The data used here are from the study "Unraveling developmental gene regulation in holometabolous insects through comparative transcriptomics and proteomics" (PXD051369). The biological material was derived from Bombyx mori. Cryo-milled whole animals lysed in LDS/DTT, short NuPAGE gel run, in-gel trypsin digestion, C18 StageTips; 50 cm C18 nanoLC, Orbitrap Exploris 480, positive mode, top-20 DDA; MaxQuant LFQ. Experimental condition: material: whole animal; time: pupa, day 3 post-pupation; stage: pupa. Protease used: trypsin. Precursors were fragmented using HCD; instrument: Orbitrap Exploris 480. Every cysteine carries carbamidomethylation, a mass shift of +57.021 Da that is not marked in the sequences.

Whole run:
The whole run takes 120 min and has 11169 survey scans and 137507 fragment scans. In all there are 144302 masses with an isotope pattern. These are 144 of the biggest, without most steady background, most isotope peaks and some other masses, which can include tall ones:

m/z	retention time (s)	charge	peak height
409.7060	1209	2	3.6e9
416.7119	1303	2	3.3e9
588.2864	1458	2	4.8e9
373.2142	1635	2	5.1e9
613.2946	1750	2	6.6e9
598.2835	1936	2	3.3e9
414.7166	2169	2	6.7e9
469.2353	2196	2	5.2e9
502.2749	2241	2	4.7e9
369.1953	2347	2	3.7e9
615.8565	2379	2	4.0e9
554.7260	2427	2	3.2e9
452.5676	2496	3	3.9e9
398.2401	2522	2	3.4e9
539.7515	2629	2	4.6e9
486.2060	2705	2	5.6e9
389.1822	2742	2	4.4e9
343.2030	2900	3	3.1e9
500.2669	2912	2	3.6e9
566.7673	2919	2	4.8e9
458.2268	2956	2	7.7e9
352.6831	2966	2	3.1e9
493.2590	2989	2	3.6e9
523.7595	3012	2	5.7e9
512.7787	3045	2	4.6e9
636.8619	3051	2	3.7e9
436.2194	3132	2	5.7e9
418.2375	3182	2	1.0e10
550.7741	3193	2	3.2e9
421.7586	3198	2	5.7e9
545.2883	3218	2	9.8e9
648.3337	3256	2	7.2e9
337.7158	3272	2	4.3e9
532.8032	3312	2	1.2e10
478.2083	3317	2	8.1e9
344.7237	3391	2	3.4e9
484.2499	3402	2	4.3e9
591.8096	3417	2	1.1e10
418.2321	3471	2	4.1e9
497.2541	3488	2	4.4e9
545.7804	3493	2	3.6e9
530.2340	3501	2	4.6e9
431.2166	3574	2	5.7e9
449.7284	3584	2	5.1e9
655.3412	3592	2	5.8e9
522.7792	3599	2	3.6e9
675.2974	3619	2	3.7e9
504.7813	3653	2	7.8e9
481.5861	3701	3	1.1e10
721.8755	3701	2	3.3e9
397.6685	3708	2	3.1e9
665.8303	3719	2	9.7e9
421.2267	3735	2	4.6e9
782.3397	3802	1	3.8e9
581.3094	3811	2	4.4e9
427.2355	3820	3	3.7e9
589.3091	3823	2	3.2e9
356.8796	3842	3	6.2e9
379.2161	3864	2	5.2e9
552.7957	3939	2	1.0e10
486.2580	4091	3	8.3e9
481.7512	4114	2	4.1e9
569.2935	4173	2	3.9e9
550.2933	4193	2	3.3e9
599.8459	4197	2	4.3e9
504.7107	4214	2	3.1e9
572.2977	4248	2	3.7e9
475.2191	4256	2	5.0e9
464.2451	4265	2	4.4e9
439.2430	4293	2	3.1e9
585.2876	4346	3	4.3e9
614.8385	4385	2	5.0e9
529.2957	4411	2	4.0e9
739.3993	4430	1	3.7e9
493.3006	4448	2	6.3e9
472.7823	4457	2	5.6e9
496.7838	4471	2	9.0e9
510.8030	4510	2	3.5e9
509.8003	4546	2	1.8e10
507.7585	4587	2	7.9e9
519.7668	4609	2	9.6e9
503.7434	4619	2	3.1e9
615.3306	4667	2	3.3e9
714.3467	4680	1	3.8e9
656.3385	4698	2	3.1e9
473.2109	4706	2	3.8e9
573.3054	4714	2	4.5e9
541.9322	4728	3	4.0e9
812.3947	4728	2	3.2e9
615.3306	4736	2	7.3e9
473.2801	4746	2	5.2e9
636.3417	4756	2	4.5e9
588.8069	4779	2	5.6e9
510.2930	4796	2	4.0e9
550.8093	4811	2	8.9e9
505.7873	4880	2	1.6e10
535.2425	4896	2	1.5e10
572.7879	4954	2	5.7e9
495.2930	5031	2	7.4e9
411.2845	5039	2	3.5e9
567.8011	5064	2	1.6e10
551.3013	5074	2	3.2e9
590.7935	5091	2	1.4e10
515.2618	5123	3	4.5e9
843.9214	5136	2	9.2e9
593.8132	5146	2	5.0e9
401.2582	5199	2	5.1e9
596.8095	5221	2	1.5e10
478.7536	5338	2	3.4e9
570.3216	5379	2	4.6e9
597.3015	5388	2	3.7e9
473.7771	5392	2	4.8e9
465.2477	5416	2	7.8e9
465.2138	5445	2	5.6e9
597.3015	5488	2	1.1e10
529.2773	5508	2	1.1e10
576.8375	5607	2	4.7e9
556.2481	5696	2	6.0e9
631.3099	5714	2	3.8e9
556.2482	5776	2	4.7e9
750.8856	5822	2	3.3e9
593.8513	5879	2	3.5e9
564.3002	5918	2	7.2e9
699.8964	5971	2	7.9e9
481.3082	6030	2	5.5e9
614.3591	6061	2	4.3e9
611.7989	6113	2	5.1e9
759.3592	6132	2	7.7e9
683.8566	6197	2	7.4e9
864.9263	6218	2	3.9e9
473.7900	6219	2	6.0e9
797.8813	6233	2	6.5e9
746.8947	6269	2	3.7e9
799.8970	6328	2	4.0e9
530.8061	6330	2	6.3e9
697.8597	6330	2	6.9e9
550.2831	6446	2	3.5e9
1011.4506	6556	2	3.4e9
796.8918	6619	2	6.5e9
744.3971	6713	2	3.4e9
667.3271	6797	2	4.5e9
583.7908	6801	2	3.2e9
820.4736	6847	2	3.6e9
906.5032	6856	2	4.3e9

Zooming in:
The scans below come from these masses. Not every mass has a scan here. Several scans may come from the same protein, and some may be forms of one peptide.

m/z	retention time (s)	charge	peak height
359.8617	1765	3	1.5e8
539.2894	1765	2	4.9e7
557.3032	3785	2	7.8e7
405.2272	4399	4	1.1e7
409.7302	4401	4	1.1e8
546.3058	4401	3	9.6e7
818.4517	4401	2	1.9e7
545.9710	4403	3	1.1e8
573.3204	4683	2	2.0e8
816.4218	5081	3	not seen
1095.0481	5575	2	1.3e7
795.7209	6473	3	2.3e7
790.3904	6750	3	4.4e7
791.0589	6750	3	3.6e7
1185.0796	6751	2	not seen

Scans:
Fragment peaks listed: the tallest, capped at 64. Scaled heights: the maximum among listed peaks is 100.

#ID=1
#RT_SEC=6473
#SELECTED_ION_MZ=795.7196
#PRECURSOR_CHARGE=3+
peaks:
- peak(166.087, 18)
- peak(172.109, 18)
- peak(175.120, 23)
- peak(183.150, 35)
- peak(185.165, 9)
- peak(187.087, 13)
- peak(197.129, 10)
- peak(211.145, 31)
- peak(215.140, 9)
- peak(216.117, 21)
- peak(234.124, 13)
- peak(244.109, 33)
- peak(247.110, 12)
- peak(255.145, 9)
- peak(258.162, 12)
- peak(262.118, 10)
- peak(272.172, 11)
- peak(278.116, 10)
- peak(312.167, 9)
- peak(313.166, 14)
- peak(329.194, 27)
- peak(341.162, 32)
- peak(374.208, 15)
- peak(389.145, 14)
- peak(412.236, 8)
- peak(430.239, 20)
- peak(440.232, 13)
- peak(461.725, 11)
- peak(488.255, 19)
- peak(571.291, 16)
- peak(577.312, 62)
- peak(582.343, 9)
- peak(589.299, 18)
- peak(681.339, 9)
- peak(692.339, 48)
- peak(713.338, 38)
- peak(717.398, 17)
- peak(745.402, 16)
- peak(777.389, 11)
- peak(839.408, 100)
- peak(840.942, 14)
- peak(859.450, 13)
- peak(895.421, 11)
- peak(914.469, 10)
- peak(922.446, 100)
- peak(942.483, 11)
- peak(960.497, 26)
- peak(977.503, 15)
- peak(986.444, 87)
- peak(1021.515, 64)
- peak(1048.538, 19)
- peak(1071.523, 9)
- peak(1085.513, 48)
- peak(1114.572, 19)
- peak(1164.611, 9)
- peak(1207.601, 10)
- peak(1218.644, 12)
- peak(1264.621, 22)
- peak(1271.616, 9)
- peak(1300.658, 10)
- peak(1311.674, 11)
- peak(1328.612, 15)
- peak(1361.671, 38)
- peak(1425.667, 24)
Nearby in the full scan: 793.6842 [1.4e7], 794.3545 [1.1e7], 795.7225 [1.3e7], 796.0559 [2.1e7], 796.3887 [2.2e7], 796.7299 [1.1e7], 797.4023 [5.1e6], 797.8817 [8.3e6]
Possible sequences:
1. GWKPLYNTPGWVM(ox)FDFTGPR, very strong, 99%
Explained peaks:
* 175.120 = y1+
* 183.150 = int(PL-CO)
* 211.145 = int(PL)
* 216.117 = a2+
* 244.109 = b2+
* 247.110 = int(VM(ox))
* 255.145 = y2-NH3+
* 272.172 = y2+
* 278.116 = int(YN)
* 312.167 = y3-NH3+
* 329.194 = y3+
* 341.162 = int(PGW)
* 374.208 = int(PLY)
* 412.236 = y4-H2O+
* 430.239 = y4+
* 440.232 = int(PGWV)
* 488.255 = int(PLYN)
* 577.312 = y5+
* 582.343 = b5+
* 589.299 = int(PLYNT)
* 681.339 = y12-CH4SO++
* 692.339 = y6+
* 713.338 = y12++
* 745.402 = b6+
* 839.408 = y7+
* 859.450 = b7+
* 922.446 = y8-CH4SO+
* 942.483 = b8-H2O+
* 960.497 = b8+
* 986.444 = y8+
* 1021.515 = y9-CH4SO+
* 1071.523 = y18++
* 1085.513 = y9+
* 1114.572 = b10+
* 1207.601 = y10-CH4SO+
* 1264.621 = y11-CH4SO+
* 1300.658 = b11+
* 1328.612 = y11+
* 1361.671 = y12-CH4SO+
* 1425.667 = y12+

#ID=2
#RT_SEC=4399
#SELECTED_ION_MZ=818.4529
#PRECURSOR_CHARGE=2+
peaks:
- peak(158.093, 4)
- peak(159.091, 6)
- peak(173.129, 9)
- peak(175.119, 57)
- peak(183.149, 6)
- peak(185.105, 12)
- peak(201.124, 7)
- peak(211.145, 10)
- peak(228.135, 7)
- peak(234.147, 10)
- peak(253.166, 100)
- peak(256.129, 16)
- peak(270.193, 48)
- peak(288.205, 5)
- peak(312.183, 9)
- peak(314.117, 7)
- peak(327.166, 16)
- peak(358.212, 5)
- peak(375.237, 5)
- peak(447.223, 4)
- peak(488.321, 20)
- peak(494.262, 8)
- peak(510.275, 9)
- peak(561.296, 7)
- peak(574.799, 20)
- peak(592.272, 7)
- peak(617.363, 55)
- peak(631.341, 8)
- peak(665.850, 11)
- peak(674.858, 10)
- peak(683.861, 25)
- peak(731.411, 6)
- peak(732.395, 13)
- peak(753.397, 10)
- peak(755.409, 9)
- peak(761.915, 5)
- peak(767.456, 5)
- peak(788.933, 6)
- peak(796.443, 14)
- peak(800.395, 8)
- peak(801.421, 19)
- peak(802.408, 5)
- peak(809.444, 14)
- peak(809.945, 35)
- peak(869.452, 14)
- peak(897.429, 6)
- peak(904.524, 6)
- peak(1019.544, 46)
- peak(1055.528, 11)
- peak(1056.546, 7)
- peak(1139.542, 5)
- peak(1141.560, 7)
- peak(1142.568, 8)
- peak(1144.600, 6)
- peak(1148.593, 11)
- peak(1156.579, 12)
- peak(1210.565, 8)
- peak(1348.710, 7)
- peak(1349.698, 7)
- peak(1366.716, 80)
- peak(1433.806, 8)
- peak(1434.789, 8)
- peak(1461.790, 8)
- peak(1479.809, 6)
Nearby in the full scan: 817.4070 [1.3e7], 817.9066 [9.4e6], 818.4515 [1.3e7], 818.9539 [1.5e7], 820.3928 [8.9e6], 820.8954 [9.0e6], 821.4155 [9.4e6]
Possible sequences:
1. IRPLTWHDEISLR, very strong, 99%
Explained peaks:
* 158.093 = y1-NH3+
* 159.091 = immonium W
* 173.129 = int(IS-CO)
* 175.119 = y1+
* 183.149 = int(PL-CO)
* 201.124 = int(IS)
* 211.145 = int(PL)
* 253.166 = b2-NH3+
* 270.193 = b2+
* 288.205 = y2+
* 358.212 = y3-NH3+
* 375.237 = y3+
* 488.321 = y4+
* 510.275 = b8++
* 574.799 = b9++
* 617.363 = y5+
* 631.341 = b10++
* 665.850 = b11-H2O++
* 674.858 = b11++
* 683.861 = y11++
* 732.395 = y6+
* 753.397 = y12-NH3++
* 761.915 = y12++
* 767.456 = b6+
* 809.444 = precursor-H2O++
* 809.945 = precursor-NH3++
* 869.452 = y7+
* 904.524 = b7+
* 1019.544 = b8+
* 1055.528 = y8+
* 1139.542 = y9-NH3+
* 1148.593 = b9+
* 1156.579 = y9+
* 1348.710 = b11+
* 1349.698 = y11-NH3+
* 1366.716 = y11+
* 1461.790 = b12+

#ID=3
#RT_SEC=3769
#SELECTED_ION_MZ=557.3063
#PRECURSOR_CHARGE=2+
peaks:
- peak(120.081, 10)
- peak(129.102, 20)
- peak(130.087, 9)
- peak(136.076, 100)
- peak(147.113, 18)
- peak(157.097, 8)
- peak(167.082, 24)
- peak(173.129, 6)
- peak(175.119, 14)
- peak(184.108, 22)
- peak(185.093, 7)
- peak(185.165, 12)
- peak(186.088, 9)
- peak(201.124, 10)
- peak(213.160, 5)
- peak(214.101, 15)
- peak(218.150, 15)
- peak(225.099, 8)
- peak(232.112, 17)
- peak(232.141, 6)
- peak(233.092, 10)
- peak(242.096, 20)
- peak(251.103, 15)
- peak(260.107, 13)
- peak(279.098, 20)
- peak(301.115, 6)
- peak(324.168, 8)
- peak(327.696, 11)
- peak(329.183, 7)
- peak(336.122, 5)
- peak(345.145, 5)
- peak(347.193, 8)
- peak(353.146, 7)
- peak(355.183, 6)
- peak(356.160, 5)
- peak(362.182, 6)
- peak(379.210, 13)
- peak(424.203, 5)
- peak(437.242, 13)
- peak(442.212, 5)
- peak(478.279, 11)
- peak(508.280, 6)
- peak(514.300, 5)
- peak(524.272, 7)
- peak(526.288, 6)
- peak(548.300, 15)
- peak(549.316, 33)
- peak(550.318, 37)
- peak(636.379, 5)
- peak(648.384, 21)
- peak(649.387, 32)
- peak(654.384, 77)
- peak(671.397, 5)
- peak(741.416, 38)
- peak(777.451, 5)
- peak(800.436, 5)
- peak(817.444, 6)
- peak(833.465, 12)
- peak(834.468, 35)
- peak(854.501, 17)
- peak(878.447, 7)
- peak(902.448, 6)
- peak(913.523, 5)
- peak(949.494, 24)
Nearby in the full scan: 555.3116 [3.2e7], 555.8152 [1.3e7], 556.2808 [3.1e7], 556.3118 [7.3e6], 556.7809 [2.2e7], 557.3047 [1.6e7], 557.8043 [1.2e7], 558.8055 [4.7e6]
Possible sequences:
1. QMISPPIEAK, strong, 90%
Explained peaks:
* 129.102 = y1-H2O+
* 130.087 = y1-NH3+
* 147.113 = y1+
* 201.124 = y2-NH3+
* 218.150 = y2+
* 232.112 = a2+
* 242.096 = b2-H2O+
* 260.107 = b2+
* 327.696 = y6++
* 329.183 = y3-H2O+
* 347.193 = y3+
* 355.183 = b3-H2O+
* 437.242 = int(PPIE)
* 442.212 = b4-H2O+
* 508.280 = int(PPIEA)
* 548.300 = precursor-H2O++
* 636.379 = y6-H2O+
* 654.384 = y6+
* 741.416 = y7+
* 854.501 = y8+
* 878.447 = b8-H2O+
Probably co-isolated: YDGQVAVFGR (2+), giving y1+ 175.119, y2+ 232.141, b2+ 279.098, b3+ 336.122, y3+ 379.210, y4+ 478.279, y5+ 549.316, y6+ 648.384, y8+ 833.465

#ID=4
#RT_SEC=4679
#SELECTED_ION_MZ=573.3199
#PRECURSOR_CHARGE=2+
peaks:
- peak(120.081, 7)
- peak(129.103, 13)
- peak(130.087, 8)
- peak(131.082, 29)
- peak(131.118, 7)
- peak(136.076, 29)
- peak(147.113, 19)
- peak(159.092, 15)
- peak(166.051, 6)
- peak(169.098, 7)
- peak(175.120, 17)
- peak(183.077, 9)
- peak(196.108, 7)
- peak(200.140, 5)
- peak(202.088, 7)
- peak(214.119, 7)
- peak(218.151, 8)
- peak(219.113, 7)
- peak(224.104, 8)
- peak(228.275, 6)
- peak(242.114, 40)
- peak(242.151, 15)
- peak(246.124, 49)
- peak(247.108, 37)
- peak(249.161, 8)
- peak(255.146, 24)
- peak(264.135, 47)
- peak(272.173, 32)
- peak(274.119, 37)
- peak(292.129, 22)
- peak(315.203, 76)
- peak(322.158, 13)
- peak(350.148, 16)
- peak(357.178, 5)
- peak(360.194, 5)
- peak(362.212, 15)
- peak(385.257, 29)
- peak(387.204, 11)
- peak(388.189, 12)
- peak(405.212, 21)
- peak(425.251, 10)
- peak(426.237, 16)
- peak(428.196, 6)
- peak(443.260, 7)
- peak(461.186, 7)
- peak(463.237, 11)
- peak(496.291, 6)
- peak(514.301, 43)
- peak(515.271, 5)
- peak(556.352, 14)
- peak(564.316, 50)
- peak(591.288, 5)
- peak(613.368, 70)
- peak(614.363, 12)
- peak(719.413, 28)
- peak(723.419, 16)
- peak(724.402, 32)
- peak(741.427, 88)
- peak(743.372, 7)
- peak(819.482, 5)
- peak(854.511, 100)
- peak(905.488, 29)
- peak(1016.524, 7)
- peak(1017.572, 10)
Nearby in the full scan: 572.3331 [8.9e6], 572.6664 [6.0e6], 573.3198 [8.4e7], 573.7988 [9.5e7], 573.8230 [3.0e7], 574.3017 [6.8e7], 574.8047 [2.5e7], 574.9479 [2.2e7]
Possible sequences:
1. QYIQVELPR, very strong, 99%
Explained peaks:
* 136.076 = immonium Y
* 175.120 = y1+
* 242.151 = int(IQ)
* 255.146 = y2-NH3+
* 264.135 = a2+
* 272.173 = y2+
* 274.119 = b2-H2O+
* 292.129 = b2+
* 357.178 = int(QVE)
* 362.212 = y6-H2O++
* 385.257 = y3+
* 387.204 = b3-H2O+
* 388.189 = b3-NH3+
* 405.212 = b3+
* 496.291 = y4-H2O+
* 514.301 = y4+
* 564.316 = precursor-H2O++
* 613.368 = y5+
* 723.419 = y6-H2O+
* 724.402 = y6-NH3+
* 741.427 = y6+
* 743.372 = b6-H2O+
* 854.511 = y7+
* 1017.572 = y8+

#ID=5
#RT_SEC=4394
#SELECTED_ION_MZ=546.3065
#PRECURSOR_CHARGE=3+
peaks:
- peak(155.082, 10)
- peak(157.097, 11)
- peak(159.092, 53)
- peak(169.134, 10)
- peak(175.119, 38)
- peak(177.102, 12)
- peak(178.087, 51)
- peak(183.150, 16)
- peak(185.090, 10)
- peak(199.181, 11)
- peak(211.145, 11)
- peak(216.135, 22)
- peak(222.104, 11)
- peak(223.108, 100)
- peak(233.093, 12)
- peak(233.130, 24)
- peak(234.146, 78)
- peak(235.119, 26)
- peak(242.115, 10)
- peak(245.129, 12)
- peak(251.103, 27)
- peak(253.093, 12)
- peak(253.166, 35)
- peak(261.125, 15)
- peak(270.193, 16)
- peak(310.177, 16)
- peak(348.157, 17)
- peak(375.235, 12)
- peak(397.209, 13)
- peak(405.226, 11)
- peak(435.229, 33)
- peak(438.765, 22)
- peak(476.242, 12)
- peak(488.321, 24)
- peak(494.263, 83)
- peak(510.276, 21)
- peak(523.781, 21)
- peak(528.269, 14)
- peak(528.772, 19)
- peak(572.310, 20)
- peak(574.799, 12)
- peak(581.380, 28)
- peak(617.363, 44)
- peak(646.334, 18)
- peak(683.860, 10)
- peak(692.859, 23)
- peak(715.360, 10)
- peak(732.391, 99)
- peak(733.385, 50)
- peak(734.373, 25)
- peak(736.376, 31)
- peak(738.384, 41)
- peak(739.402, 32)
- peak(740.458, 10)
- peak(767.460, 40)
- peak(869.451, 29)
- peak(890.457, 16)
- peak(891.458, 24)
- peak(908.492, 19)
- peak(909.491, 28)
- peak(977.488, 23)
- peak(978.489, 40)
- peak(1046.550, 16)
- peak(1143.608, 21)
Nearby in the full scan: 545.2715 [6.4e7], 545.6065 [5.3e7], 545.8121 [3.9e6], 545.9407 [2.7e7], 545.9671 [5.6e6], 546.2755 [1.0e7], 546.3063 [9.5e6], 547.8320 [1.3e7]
Possible sequences:
1. IRPLTWHDEISLR as its M+1 isotope, very strong, 99%
Explained peaks:
* 159.092 = immonium W
* 175.119 = y1+
* 253.166 = b2-NH3+
* 270.193 = b2+
* 375.235 = y3+
* 435.229 = y7++
* 488.321 = y4+
* 510.276 = b8++
* 528.269 = y8++
* 528.772 = y8++ isotope
* 574.799 = b9++
* 581.380 = b5+
* 617.363 = y5+
* 683.860 = y11++
* 715.360 = y6-NH3+
* 732.391 = y6+
* 767.460 = b6+
* 869.451 = y7+

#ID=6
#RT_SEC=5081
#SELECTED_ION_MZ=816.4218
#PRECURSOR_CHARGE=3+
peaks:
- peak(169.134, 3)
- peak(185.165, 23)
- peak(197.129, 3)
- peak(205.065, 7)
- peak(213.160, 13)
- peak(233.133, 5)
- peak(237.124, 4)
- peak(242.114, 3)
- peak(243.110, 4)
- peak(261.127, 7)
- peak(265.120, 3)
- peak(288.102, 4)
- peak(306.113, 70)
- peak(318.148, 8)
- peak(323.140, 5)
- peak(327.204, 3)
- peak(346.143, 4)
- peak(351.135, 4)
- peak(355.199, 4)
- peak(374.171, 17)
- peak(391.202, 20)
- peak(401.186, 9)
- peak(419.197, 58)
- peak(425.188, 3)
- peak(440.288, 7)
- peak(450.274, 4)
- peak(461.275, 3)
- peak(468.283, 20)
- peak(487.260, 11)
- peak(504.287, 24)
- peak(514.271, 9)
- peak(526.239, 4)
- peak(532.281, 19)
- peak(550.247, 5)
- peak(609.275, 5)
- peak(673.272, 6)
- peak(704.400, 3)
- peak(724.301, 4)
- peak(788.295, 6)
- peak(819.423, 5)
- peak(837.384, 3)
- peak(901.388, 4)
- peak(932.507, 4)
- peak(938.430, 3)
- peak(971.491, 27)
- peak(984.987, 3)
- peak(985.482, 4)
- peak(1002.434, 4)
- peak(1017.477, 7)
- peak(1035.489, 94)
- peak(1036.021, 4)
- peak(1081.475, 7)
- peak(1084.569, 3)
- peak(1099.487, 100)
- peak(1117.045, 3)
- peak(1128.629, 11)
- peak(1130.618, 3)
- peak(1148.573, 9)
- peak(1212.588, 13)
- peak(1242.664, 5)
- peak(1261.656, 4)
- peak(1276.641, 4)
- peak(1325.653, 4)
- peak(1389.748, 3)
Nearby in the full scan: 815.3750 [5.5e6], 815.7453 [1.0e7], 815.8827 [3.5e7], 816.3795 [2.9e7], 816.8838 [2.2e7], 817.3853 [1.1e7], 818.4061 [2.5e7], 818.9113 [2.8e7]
Possible sequences:
1. VLYTSDFETFNPVIDKDGKEK as its M+2 isotope, strong, 90%
Explained peaks:
* 185.165 = a2+
* 213.160 = b2+
* 461.275 = y4+
* 704.400 = y6+
* 819.423 = y7+
* 932.507 = y8+
* 984.987 = y17++
* 985.482 = y17++ isotope
* 1035.489 = y18++
* 1117.045 = y19++
* 1128.629 = y10+
* 1242.664 = y11+
* 1389.748 = y12+

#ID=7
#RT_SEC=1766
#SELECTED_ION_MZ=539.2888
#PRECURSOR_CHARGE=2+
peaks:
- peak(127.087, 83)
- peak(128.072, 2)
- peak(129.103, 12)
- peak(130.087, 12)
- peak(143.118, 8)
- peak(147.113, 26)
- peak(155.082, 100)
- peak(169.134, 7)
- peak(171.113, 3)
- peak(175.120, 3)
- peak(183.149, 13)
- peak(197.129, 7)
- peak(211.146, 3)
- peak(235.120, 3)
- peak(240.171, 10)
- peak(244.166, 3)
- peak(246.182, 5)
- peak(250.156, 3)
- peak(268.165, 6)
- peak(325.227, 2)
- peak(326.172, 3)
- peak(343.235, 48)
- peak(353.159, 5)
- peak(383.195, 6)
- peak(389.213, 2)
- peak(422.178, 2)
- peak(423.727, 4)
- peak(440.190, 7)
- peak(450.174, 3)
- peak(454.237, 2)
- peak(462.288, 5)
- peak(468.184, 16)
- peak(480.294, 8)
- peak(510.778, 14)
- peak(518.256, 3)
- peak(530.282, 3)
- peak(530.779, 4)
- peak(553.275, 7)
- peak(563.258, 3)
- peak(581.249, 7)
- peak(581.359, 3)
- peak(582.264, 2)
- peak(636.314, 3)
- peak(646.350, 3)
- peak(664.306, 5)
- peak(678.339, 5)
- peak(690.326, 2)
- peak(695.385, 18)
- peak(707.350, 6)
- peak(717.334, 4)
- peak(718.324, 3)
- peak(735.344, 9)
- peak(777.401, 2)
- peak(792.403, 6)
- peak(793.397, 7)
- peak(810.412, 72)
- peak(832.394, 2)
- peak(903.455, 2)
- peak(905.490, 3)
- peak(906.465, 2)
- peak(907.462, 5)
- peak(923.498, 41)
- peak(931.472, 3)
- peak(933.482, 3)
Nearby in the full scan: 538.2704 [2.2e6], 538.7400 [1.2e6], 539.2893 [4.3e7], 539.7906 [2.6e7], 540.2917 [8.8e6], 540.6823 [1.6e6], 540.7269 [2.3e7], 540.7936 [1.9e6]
Possible sequences:
1. GPIDNTHPVK, very strong, 99%
Explained peaks:
* 127.087 = a2+
* 129.103 = y1-H2O+
* 130.087 = y1-NH3+
* 147.113 = y1+
* 155.082 = b2+
* 169.134 = int(PV-CO)
* 183.149 = int(PI-CO)
* 197.129 = int(PV)
* 211.146 = int(PI)
* 235.120 = int(HP)
* 240.171 = a3+
* 246.182 = y2+
* 250.156 = b3-H2O+
* 268.165 = b3+
* 325.227 = y3-H2O+
* 326.172 = int(PID)
* 343.235 = y3+
* 353.159 = int(NTH)
* 383.195 = b4+
* 468.184 = int(DNTH)
* 480.294 = y4+
* 510.778 = y9++
* 530.282 = precursor-H2O++
* 530.779 = precursor-NH3++
* 695.385 = y6+
* 707.350 = a7+
* 717.334 = b7-H2O+
* 718.324 = b7-NH3+
* 735.344 = b7+
* 792.403 = y7-H2O+
* 810.412 = y7+
* 832.394 = b8+
* 905.490 = y8-H2O+
* 906.465 = y8-NH3+
* 923.498 = y8+
* 931.472 = b9+

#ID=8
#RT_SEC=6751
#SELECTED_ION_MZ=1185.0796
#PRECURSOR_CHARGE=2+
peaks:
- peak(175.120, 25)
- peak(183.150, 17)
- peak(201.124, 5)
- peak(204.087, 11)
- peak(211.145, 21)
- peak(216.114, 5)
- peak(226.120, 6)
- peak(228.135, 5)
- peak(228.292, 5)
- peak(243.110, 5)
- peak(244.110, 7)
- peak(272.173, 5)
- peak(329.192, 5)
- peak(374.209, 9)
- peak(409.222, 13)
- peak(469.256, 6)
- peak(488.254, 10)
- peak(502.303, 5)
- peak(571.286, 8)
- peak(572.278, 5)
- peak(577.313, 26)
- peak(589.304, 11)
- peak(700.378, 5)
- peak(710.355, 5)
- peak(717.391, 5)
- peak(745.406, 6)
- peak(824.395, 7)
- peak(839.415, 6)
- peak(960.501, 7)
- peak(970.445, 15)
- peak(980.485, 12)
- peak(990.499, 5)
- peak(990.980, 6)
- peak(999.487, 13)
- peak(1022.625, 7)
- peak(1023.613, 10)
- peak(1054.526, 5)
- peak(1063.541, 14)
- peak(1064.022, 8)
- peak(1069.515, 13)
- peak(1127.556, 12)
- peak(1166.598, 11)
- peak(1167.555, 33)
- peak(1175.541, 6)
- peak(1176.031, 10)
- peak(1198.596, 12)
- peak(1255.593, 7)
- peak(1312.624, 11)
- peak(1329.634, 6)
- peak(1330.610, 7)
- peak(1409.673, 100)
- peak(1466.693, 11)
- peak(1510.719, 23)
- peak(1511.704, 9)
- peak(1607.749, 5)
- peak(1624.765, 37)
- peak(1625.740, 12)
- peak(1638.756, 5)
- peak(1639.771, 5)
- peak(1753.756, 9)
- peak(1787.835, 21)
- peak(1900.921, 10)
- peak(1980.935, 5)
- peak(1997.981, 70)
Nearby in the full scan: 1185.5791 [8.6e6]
Relative to scan 1, the neutral mass is about 15.99 Da lighter. Shared peaks include scan 1's b2+, b6+, b8+, y1+, y2+, y3+, y5+ and y7+. Shifted by that mass, divided by the ion's charge: that scan's y8+ to 970.445, y9+ to 1069.515, y11+ to 1312.624, y12+ to 1409.673, y18++ to 1063.541.
Possible sequences:
1. GWKPLYNTPGWVMFDFTGPR, very strong, 99%
Explained peaks:
* 175.120 = y1+
* 183.150 = int(PL-CO)
* 211.145 = int(PL)
* 216.114 = a2+
* 244.110 = b2+
* 272.173 = y2+
* 329.192 = y3+
* 374.209 = int(PLY)
* 469.256 = b4+
* 488.254 = int(PLYN)
* 502.303 = int(KPLY)
* 577.313 = y5+
* 589.304 = int(PLYNT)
* 745.406 = b6+
* 839.415 = y7+
* 960.501 = b8+
* 970.445 = y8+
* 990.980 = y17-NH3++
* 999.487 = y17++
* 1054.526 = y18-H2O++
* 1063.541 = y18++
* 1069.515 = y9+
* 1255.593 = y10+
* 1312.624 = y11+
* 1409.673 = y12+
* 1510.719 = y13+
* 1607.749 = y14-NH3+
* 1624.765 = y14+
* 1787.835 = y15+
* 1900.921 = y16+
* 1980.935 = y17-NH3+
* 1997.981 = y17+

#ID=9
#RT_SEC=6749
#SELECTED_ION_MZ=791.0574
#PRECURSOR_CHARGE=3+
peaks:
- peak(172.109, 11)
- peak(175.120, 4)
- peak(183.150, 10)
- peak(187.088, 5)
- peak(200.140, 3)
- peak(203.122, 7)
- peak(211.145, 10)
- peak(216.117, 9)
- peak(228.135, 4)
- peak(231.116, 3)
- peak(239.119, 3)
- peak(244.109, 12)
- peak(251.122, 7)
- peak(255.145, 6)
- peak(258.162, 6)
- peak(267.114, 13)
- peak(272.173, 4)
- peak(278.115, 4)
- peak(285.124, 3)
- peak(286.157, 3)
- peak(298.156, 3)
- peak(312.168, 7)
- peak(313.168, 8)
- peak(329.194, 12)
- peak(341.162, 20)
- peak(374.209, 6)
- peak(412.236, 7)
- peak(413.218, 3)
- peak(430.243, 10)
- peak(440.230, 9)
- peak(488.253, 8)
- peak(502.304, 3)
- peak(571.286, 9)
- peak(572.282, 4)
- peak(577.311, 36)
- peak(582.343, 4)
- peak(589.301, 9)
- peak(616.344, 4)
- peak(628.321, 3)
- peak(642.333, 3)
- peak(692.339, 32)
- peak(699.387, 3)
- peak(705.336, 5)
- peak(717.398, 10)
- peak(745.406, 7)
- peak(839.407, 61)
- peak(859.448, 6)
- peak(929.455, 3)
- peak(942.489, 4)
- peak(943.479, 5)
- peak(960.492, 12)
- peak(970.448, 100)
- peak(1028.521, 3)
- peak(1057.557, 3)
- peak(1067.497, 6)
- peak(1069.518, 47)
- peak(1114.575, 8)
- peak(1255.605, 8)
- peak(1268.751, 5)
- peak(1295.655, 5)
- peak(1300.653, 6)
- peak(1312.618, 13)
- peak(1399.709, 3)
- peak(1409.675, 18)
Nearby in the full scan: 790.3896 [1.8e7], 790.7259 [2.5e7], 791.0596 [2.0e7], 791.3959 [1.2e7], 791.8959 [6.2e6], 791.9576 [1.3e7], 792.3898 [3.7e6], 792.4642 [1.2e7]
Possible sequences:
1. GWKPLYNTPGWVMFDFTGPR as its M+2 isotope, very strong, 99%
Explained peaks:
* 175.120 = y1+
* 183.150 = int(PL-CO)
* 203.122 = int(VM-CO)
* 211.145 = int(PL)
* 216.117 = a2+
* 231.116 = int(VM)
* 244.109 = b2+
* 255.145 = y2-NH3+
* 258.162 = int(WV-CO)
* 272.173 = y2+
* 278.115 = int(YN)
* 286.157 = int(WV)
* 312.168 = y3-NH3+
* 329.194 = y3+
* 341.162 = int(PGW)
* 374.209 = int(PLY)
* 412.236 = y4-H2O+
* 413.218 = y4-NH3+
* 430.243 = y4+
* 440.230 = int(PGWV)
* 488.253 = int(PLYN)
* 502.304 = int(KPLY)
* 577.311 = y5+
* 582.343 = b5+
* 589.301 = int(PLYNT)
* 692.339 = y6+
* 705.336 = y12++
* 745.406 = b6+
* 839.407 = y7+
* 859.448 = b7+
* 942.489 = b8-H2O+
* 943.479 = b8-NH3+
* 960.492 = b8+
* 970.448 = y8+
* 1057.557 = b9+
* 1069.518 = y9+
* 1114.575 = b10+
* 1255.605 = y10+
* 1300.653 = b11+
* 1312.618 = y11+
* 1399.709 = b12+
* 1409.675 = y12+

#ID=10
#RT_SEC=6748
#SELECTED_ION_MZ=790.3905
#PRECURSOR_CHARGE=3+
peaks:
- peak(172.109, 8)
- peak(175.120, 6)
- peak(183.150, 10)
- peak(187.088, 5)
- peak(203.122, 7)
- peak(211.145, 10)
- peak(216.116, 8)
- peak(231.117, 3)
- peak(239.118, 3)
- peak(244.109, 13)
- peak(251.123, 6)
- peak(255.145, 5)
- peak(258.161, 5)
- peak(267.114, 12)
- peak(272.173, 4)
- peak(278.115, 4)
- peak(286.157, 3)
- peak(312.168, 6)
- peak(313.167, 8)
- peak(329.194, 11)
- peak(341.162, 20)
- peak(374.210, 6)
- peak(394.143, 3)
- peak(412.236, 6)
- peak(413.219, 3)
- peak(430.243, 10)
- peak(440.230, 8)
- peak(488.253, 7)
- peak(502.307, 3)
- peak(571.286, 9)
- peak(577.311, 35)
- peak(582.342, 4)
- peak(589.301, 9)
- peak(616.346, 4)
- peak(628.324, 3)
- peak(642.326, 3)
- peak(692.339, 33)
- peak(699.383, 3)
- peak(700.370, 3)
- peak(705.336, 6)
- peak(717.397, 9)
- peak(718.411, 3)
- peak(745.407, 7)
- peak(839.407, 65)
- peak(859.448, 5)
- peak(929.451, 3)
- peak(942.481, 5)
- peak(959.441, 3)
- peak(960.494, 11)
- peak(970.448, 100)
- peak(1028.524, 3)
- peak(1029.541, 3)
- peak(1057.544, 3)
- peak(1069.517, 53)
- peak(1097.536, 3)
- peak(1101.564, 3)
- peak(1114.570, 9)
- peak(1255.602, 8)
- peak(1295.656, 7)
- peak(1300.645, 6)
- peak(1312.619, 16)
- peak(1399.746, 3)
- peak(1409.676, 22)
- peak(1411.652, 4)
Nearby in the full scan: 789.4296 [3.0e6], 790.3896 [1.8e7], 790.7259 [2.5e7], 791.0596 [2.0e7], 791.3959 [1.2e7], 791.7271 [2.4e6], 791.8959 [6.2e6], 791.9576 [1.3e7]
The same neutral mass as scan 8, at another charge and at about the same time. Shared peaks include that scan's y3+, y5+, y7+, y8+, y9+, y10+, y11+ and y12+.
Possible sequences:
1. GWKPLYNTPGWVMFDFTGPR, very strong, 99%
Explained peaks:
* 175.120 = y1+
* 183.150 = int(PL-CO)
* 203.122 = int(VM-CO)
* 211.145 = int(PL)
* 216.116 = a2+
* 231.117 = int(VM)
* 244.109 = b2+
* 255.145 = y2-NH3+
* 258.161 = int(WV-CO)
* 272.173 = y2+
* 278.115 = int(YN)
* 286.157 = int(WV)
* 312.168 = y3-NH3+
* 329.194 = y3+
* 341.162 = int(PGW)
* 374.210 = int(PLY)
* 394.143 = int(MFD)
* 412.236 = y4-H2O+
* 413.219 = y4-NH3+
* 430.243 = y4+
* 440.230 = int(PGWV)
* 488.253 = int(PLYN)
* 502.307 = int(KPLY)
* 577.311 = y5+
* 582.342 = b5+
* 589.301 = int(PLYNT)
* 692.339 = y6+
* 700.370 = b12++
* 705.336 = y12++
* 745.407 = b6+
* 839.407 = y7+
* 859.448 = b7+
* 942.481 = b8-H2O+
* 960.494 = b8+
* 970.448 = y8+
* 1057.544 = b9+
* 1069.517 = y9+
* 1097.536 = b10-NH3+
* 1114.570 = b10+
* 1255.602 = y10+
* 1300.645 = b11+
* 1312.619 = y11+
* 1409.676 = y12+

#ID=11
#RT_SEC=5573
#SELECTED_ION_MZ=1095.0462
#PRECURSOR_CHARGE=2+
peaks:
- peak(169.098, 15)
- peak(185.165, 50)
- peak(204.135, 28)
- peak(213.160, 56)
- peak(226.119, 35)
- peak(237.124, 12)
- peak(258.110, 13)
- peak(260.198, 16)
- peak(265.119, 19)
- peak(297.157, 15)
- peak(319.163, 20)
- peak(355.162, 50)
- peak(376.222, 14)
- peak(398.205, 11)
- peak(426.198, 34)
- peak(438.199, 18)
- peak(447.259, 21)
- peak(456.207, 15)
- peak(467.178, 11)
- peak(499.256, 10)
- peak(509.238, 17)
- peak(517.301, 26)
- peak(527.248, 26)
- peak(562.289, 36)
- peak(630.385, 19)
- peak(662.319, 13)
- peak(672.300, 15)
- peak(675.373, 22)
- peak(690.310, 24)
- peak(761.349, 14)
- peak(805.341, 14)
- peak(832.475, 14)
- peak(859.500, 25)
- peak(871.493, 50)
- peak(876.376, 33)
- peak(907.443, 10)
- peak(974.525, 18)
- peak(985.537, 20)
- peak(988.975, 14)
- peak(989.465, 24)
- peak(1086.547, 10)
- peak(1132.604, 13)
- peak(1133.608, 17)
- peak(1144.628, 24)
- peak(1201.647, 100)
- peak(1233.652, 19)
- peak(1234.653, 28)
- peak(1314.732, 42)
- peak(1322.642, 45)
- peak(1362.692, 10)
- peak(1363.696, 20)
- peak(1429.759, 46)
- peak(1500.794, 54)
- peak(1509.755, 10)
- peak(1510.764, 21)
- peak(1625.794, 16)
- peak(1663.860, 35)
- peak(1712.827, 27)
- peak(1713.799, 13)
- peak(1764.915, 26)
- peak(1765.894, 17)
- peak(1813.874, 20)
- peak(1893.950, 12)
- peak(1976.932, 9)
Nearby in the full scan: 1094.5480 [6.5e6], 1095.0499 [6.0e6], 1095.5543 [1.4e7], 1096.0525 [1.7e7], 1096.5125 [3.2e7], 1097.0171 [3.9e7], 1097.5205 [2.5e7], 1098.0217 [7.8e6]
Possible sequences:
1. VLYTSDFETFNPVIDKDGK as its M+1 isotope, strong, 95%
2. VLYTSDFETFN(deam)PVIDKDGK, very weak, 5%
Explained peaks (best match):
* 185.165 = a2+
* 204.135 = y2+
* 213.160 = b2+
* 319.163 = y3+
* 376.222 = b3+
* 447.259 = y4+
* 467.178 = int(YTSD)
* 562.289 = y5+
* 675.373 = y6+
* 871.493 = y8+
* 985.537 = y9+
* 1132.604 = y10+
* 1133.608 = y10+ isotope
* 1233.652 = y11+
* 1234.653 = y11+ isotope
* 1362.692 = y12+
* 1363.696 = y12+ isotope
* 1509.755 = y13+
* 1510.764 = y13+ isotope

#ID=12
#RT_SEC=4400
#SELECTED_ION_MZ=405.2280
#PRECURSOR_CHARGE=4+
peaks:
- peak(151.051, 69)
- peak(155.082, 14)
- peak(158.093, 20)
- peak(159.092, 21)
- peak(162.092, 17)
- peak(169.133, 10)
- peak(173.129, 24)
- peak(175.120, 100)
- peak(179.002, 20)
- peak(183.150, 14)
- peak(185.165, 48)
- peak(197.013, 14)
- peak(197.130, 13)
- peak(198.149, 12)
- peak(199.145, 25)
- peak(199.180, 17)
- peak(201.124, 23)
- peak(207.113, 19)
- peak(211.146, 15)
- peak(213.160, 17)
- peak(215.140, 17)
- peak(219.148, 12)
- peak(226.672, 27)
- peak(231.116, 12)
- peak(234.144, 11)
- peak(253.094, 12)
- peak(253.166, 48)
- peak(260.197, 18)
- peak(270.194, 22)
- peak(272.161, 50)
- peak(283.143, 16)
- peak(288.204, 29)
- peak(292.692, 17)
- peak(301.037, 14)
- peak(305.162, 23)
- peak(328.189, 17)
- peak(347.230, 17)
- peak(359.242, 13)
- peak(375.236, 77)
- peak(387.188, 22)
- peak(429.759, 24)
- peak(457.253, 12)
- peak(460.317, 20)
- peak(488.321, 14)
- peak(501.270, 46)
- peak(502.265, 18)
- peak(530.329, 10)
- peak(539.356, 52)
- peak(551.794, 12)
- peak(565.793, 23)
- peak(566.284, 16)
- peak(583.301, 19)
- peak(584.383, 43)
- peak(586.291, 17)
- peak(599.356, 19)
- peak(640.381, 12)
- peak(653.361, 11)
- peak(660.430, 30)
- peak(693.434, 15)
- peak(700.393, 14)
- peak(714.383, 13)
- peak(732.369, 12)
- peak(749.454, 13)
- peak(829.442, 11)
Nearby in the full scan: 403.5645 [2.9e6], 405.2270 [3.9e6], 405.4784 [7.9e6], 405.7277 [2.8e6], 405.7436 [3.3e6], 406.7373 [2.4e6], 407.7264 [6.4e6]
Relative to scan 2, this peptide measures about 18.01 Da lighter. The peaks in common include scan 2's b2+, y1+, y2+, y3+ and y4+. Moved by the same mass, divided by the ion's charge: that scan's b8++ to 501.270, b9++ to 565.793, y6+ to 714.383.
Possible sequences:
1. IRPLTWHD(-h2o)EISLR, weak, 55%
2. IRPLTWHDE(-h2o)ISLR, very weak, 20%
3. IRPLT(-h2o)WHDEISLR, very weak, 15%
Explained peaks (best match):
* 158.093 = y1-NH3+
* 159.092 = immonium W
* 175.120 = y1+
* 253.166 = b2-NH3+
* 270.194 = b2+
* 288.204 = y2+
* 375.236 = y3+
* 488.321 = y4+
* 501.270 = b8++
* 565.793 = b9++
* 599.356 = y5-H2O+
* 714.383 = y6+
* 749.454 = b6-H2O+

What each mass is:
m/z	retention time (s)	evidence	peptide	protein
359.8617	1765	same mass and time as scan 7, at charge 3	GPIDNTHPVK	Hemocytin (P98092)
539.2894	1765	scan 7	GPIDNTHPVK	Hemocytin (P98092)
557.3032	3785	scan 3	QMISPPIEAK	Hemocytin (P98092)
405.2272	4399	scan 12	IRPLTWHD(-h2o)EISLR (site uncertain)	Hemocytin (P98092)
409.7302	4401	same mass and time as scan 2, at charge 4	IRPLTWHDEISLR	Hemocytin (P98092)
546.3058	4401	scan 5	IRPLTWHDEISLR as its M+1 isotope	Hemocytin (P98092)
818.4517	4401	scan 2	IRPLTWHDEISLR	Hemocytin (P98092)
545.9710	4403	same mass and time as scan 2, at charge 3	IRPLTWHDEISLR	Hemocytin (P98092)
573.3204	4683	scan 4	QYIQVELPR	Hemocytin (P98092)
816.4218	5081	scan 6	VLYTSDFETFNPVIDKDGKEK as its M+2 isotope	Hemocytin (P98092)
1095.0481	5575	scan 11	VLYTSDFETFNPVIDKDGK as its M+1 isotope	Hemocytin (P98092)
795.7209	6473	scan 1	GWKPLYNTPGWVM(ox)FDFTGPR	Hemocytin (P98092)
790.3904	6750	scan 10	GWKPLYNTPGWVMFDFTGPR	Hemocytin (P98092)
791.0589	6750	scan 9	GWKPLYNTPGWVMFDFTGPR as its M+2 isotope	Hemocytin (P98092)
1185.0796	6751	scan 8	GWKPLYNTPGWVMFDFTGPR	Hemocytin (P98092)

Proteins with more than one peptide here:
- Scans 1, 2, 3, 4, 5, 6, 7, 8, 9, 10, 11 and 12: 7 peptides of Hemocytin (P98092). These scans cover residues 998-1006, 1054-1073, 1077-1089, 1150-1169 and 1189-1209 of its 3133 residues.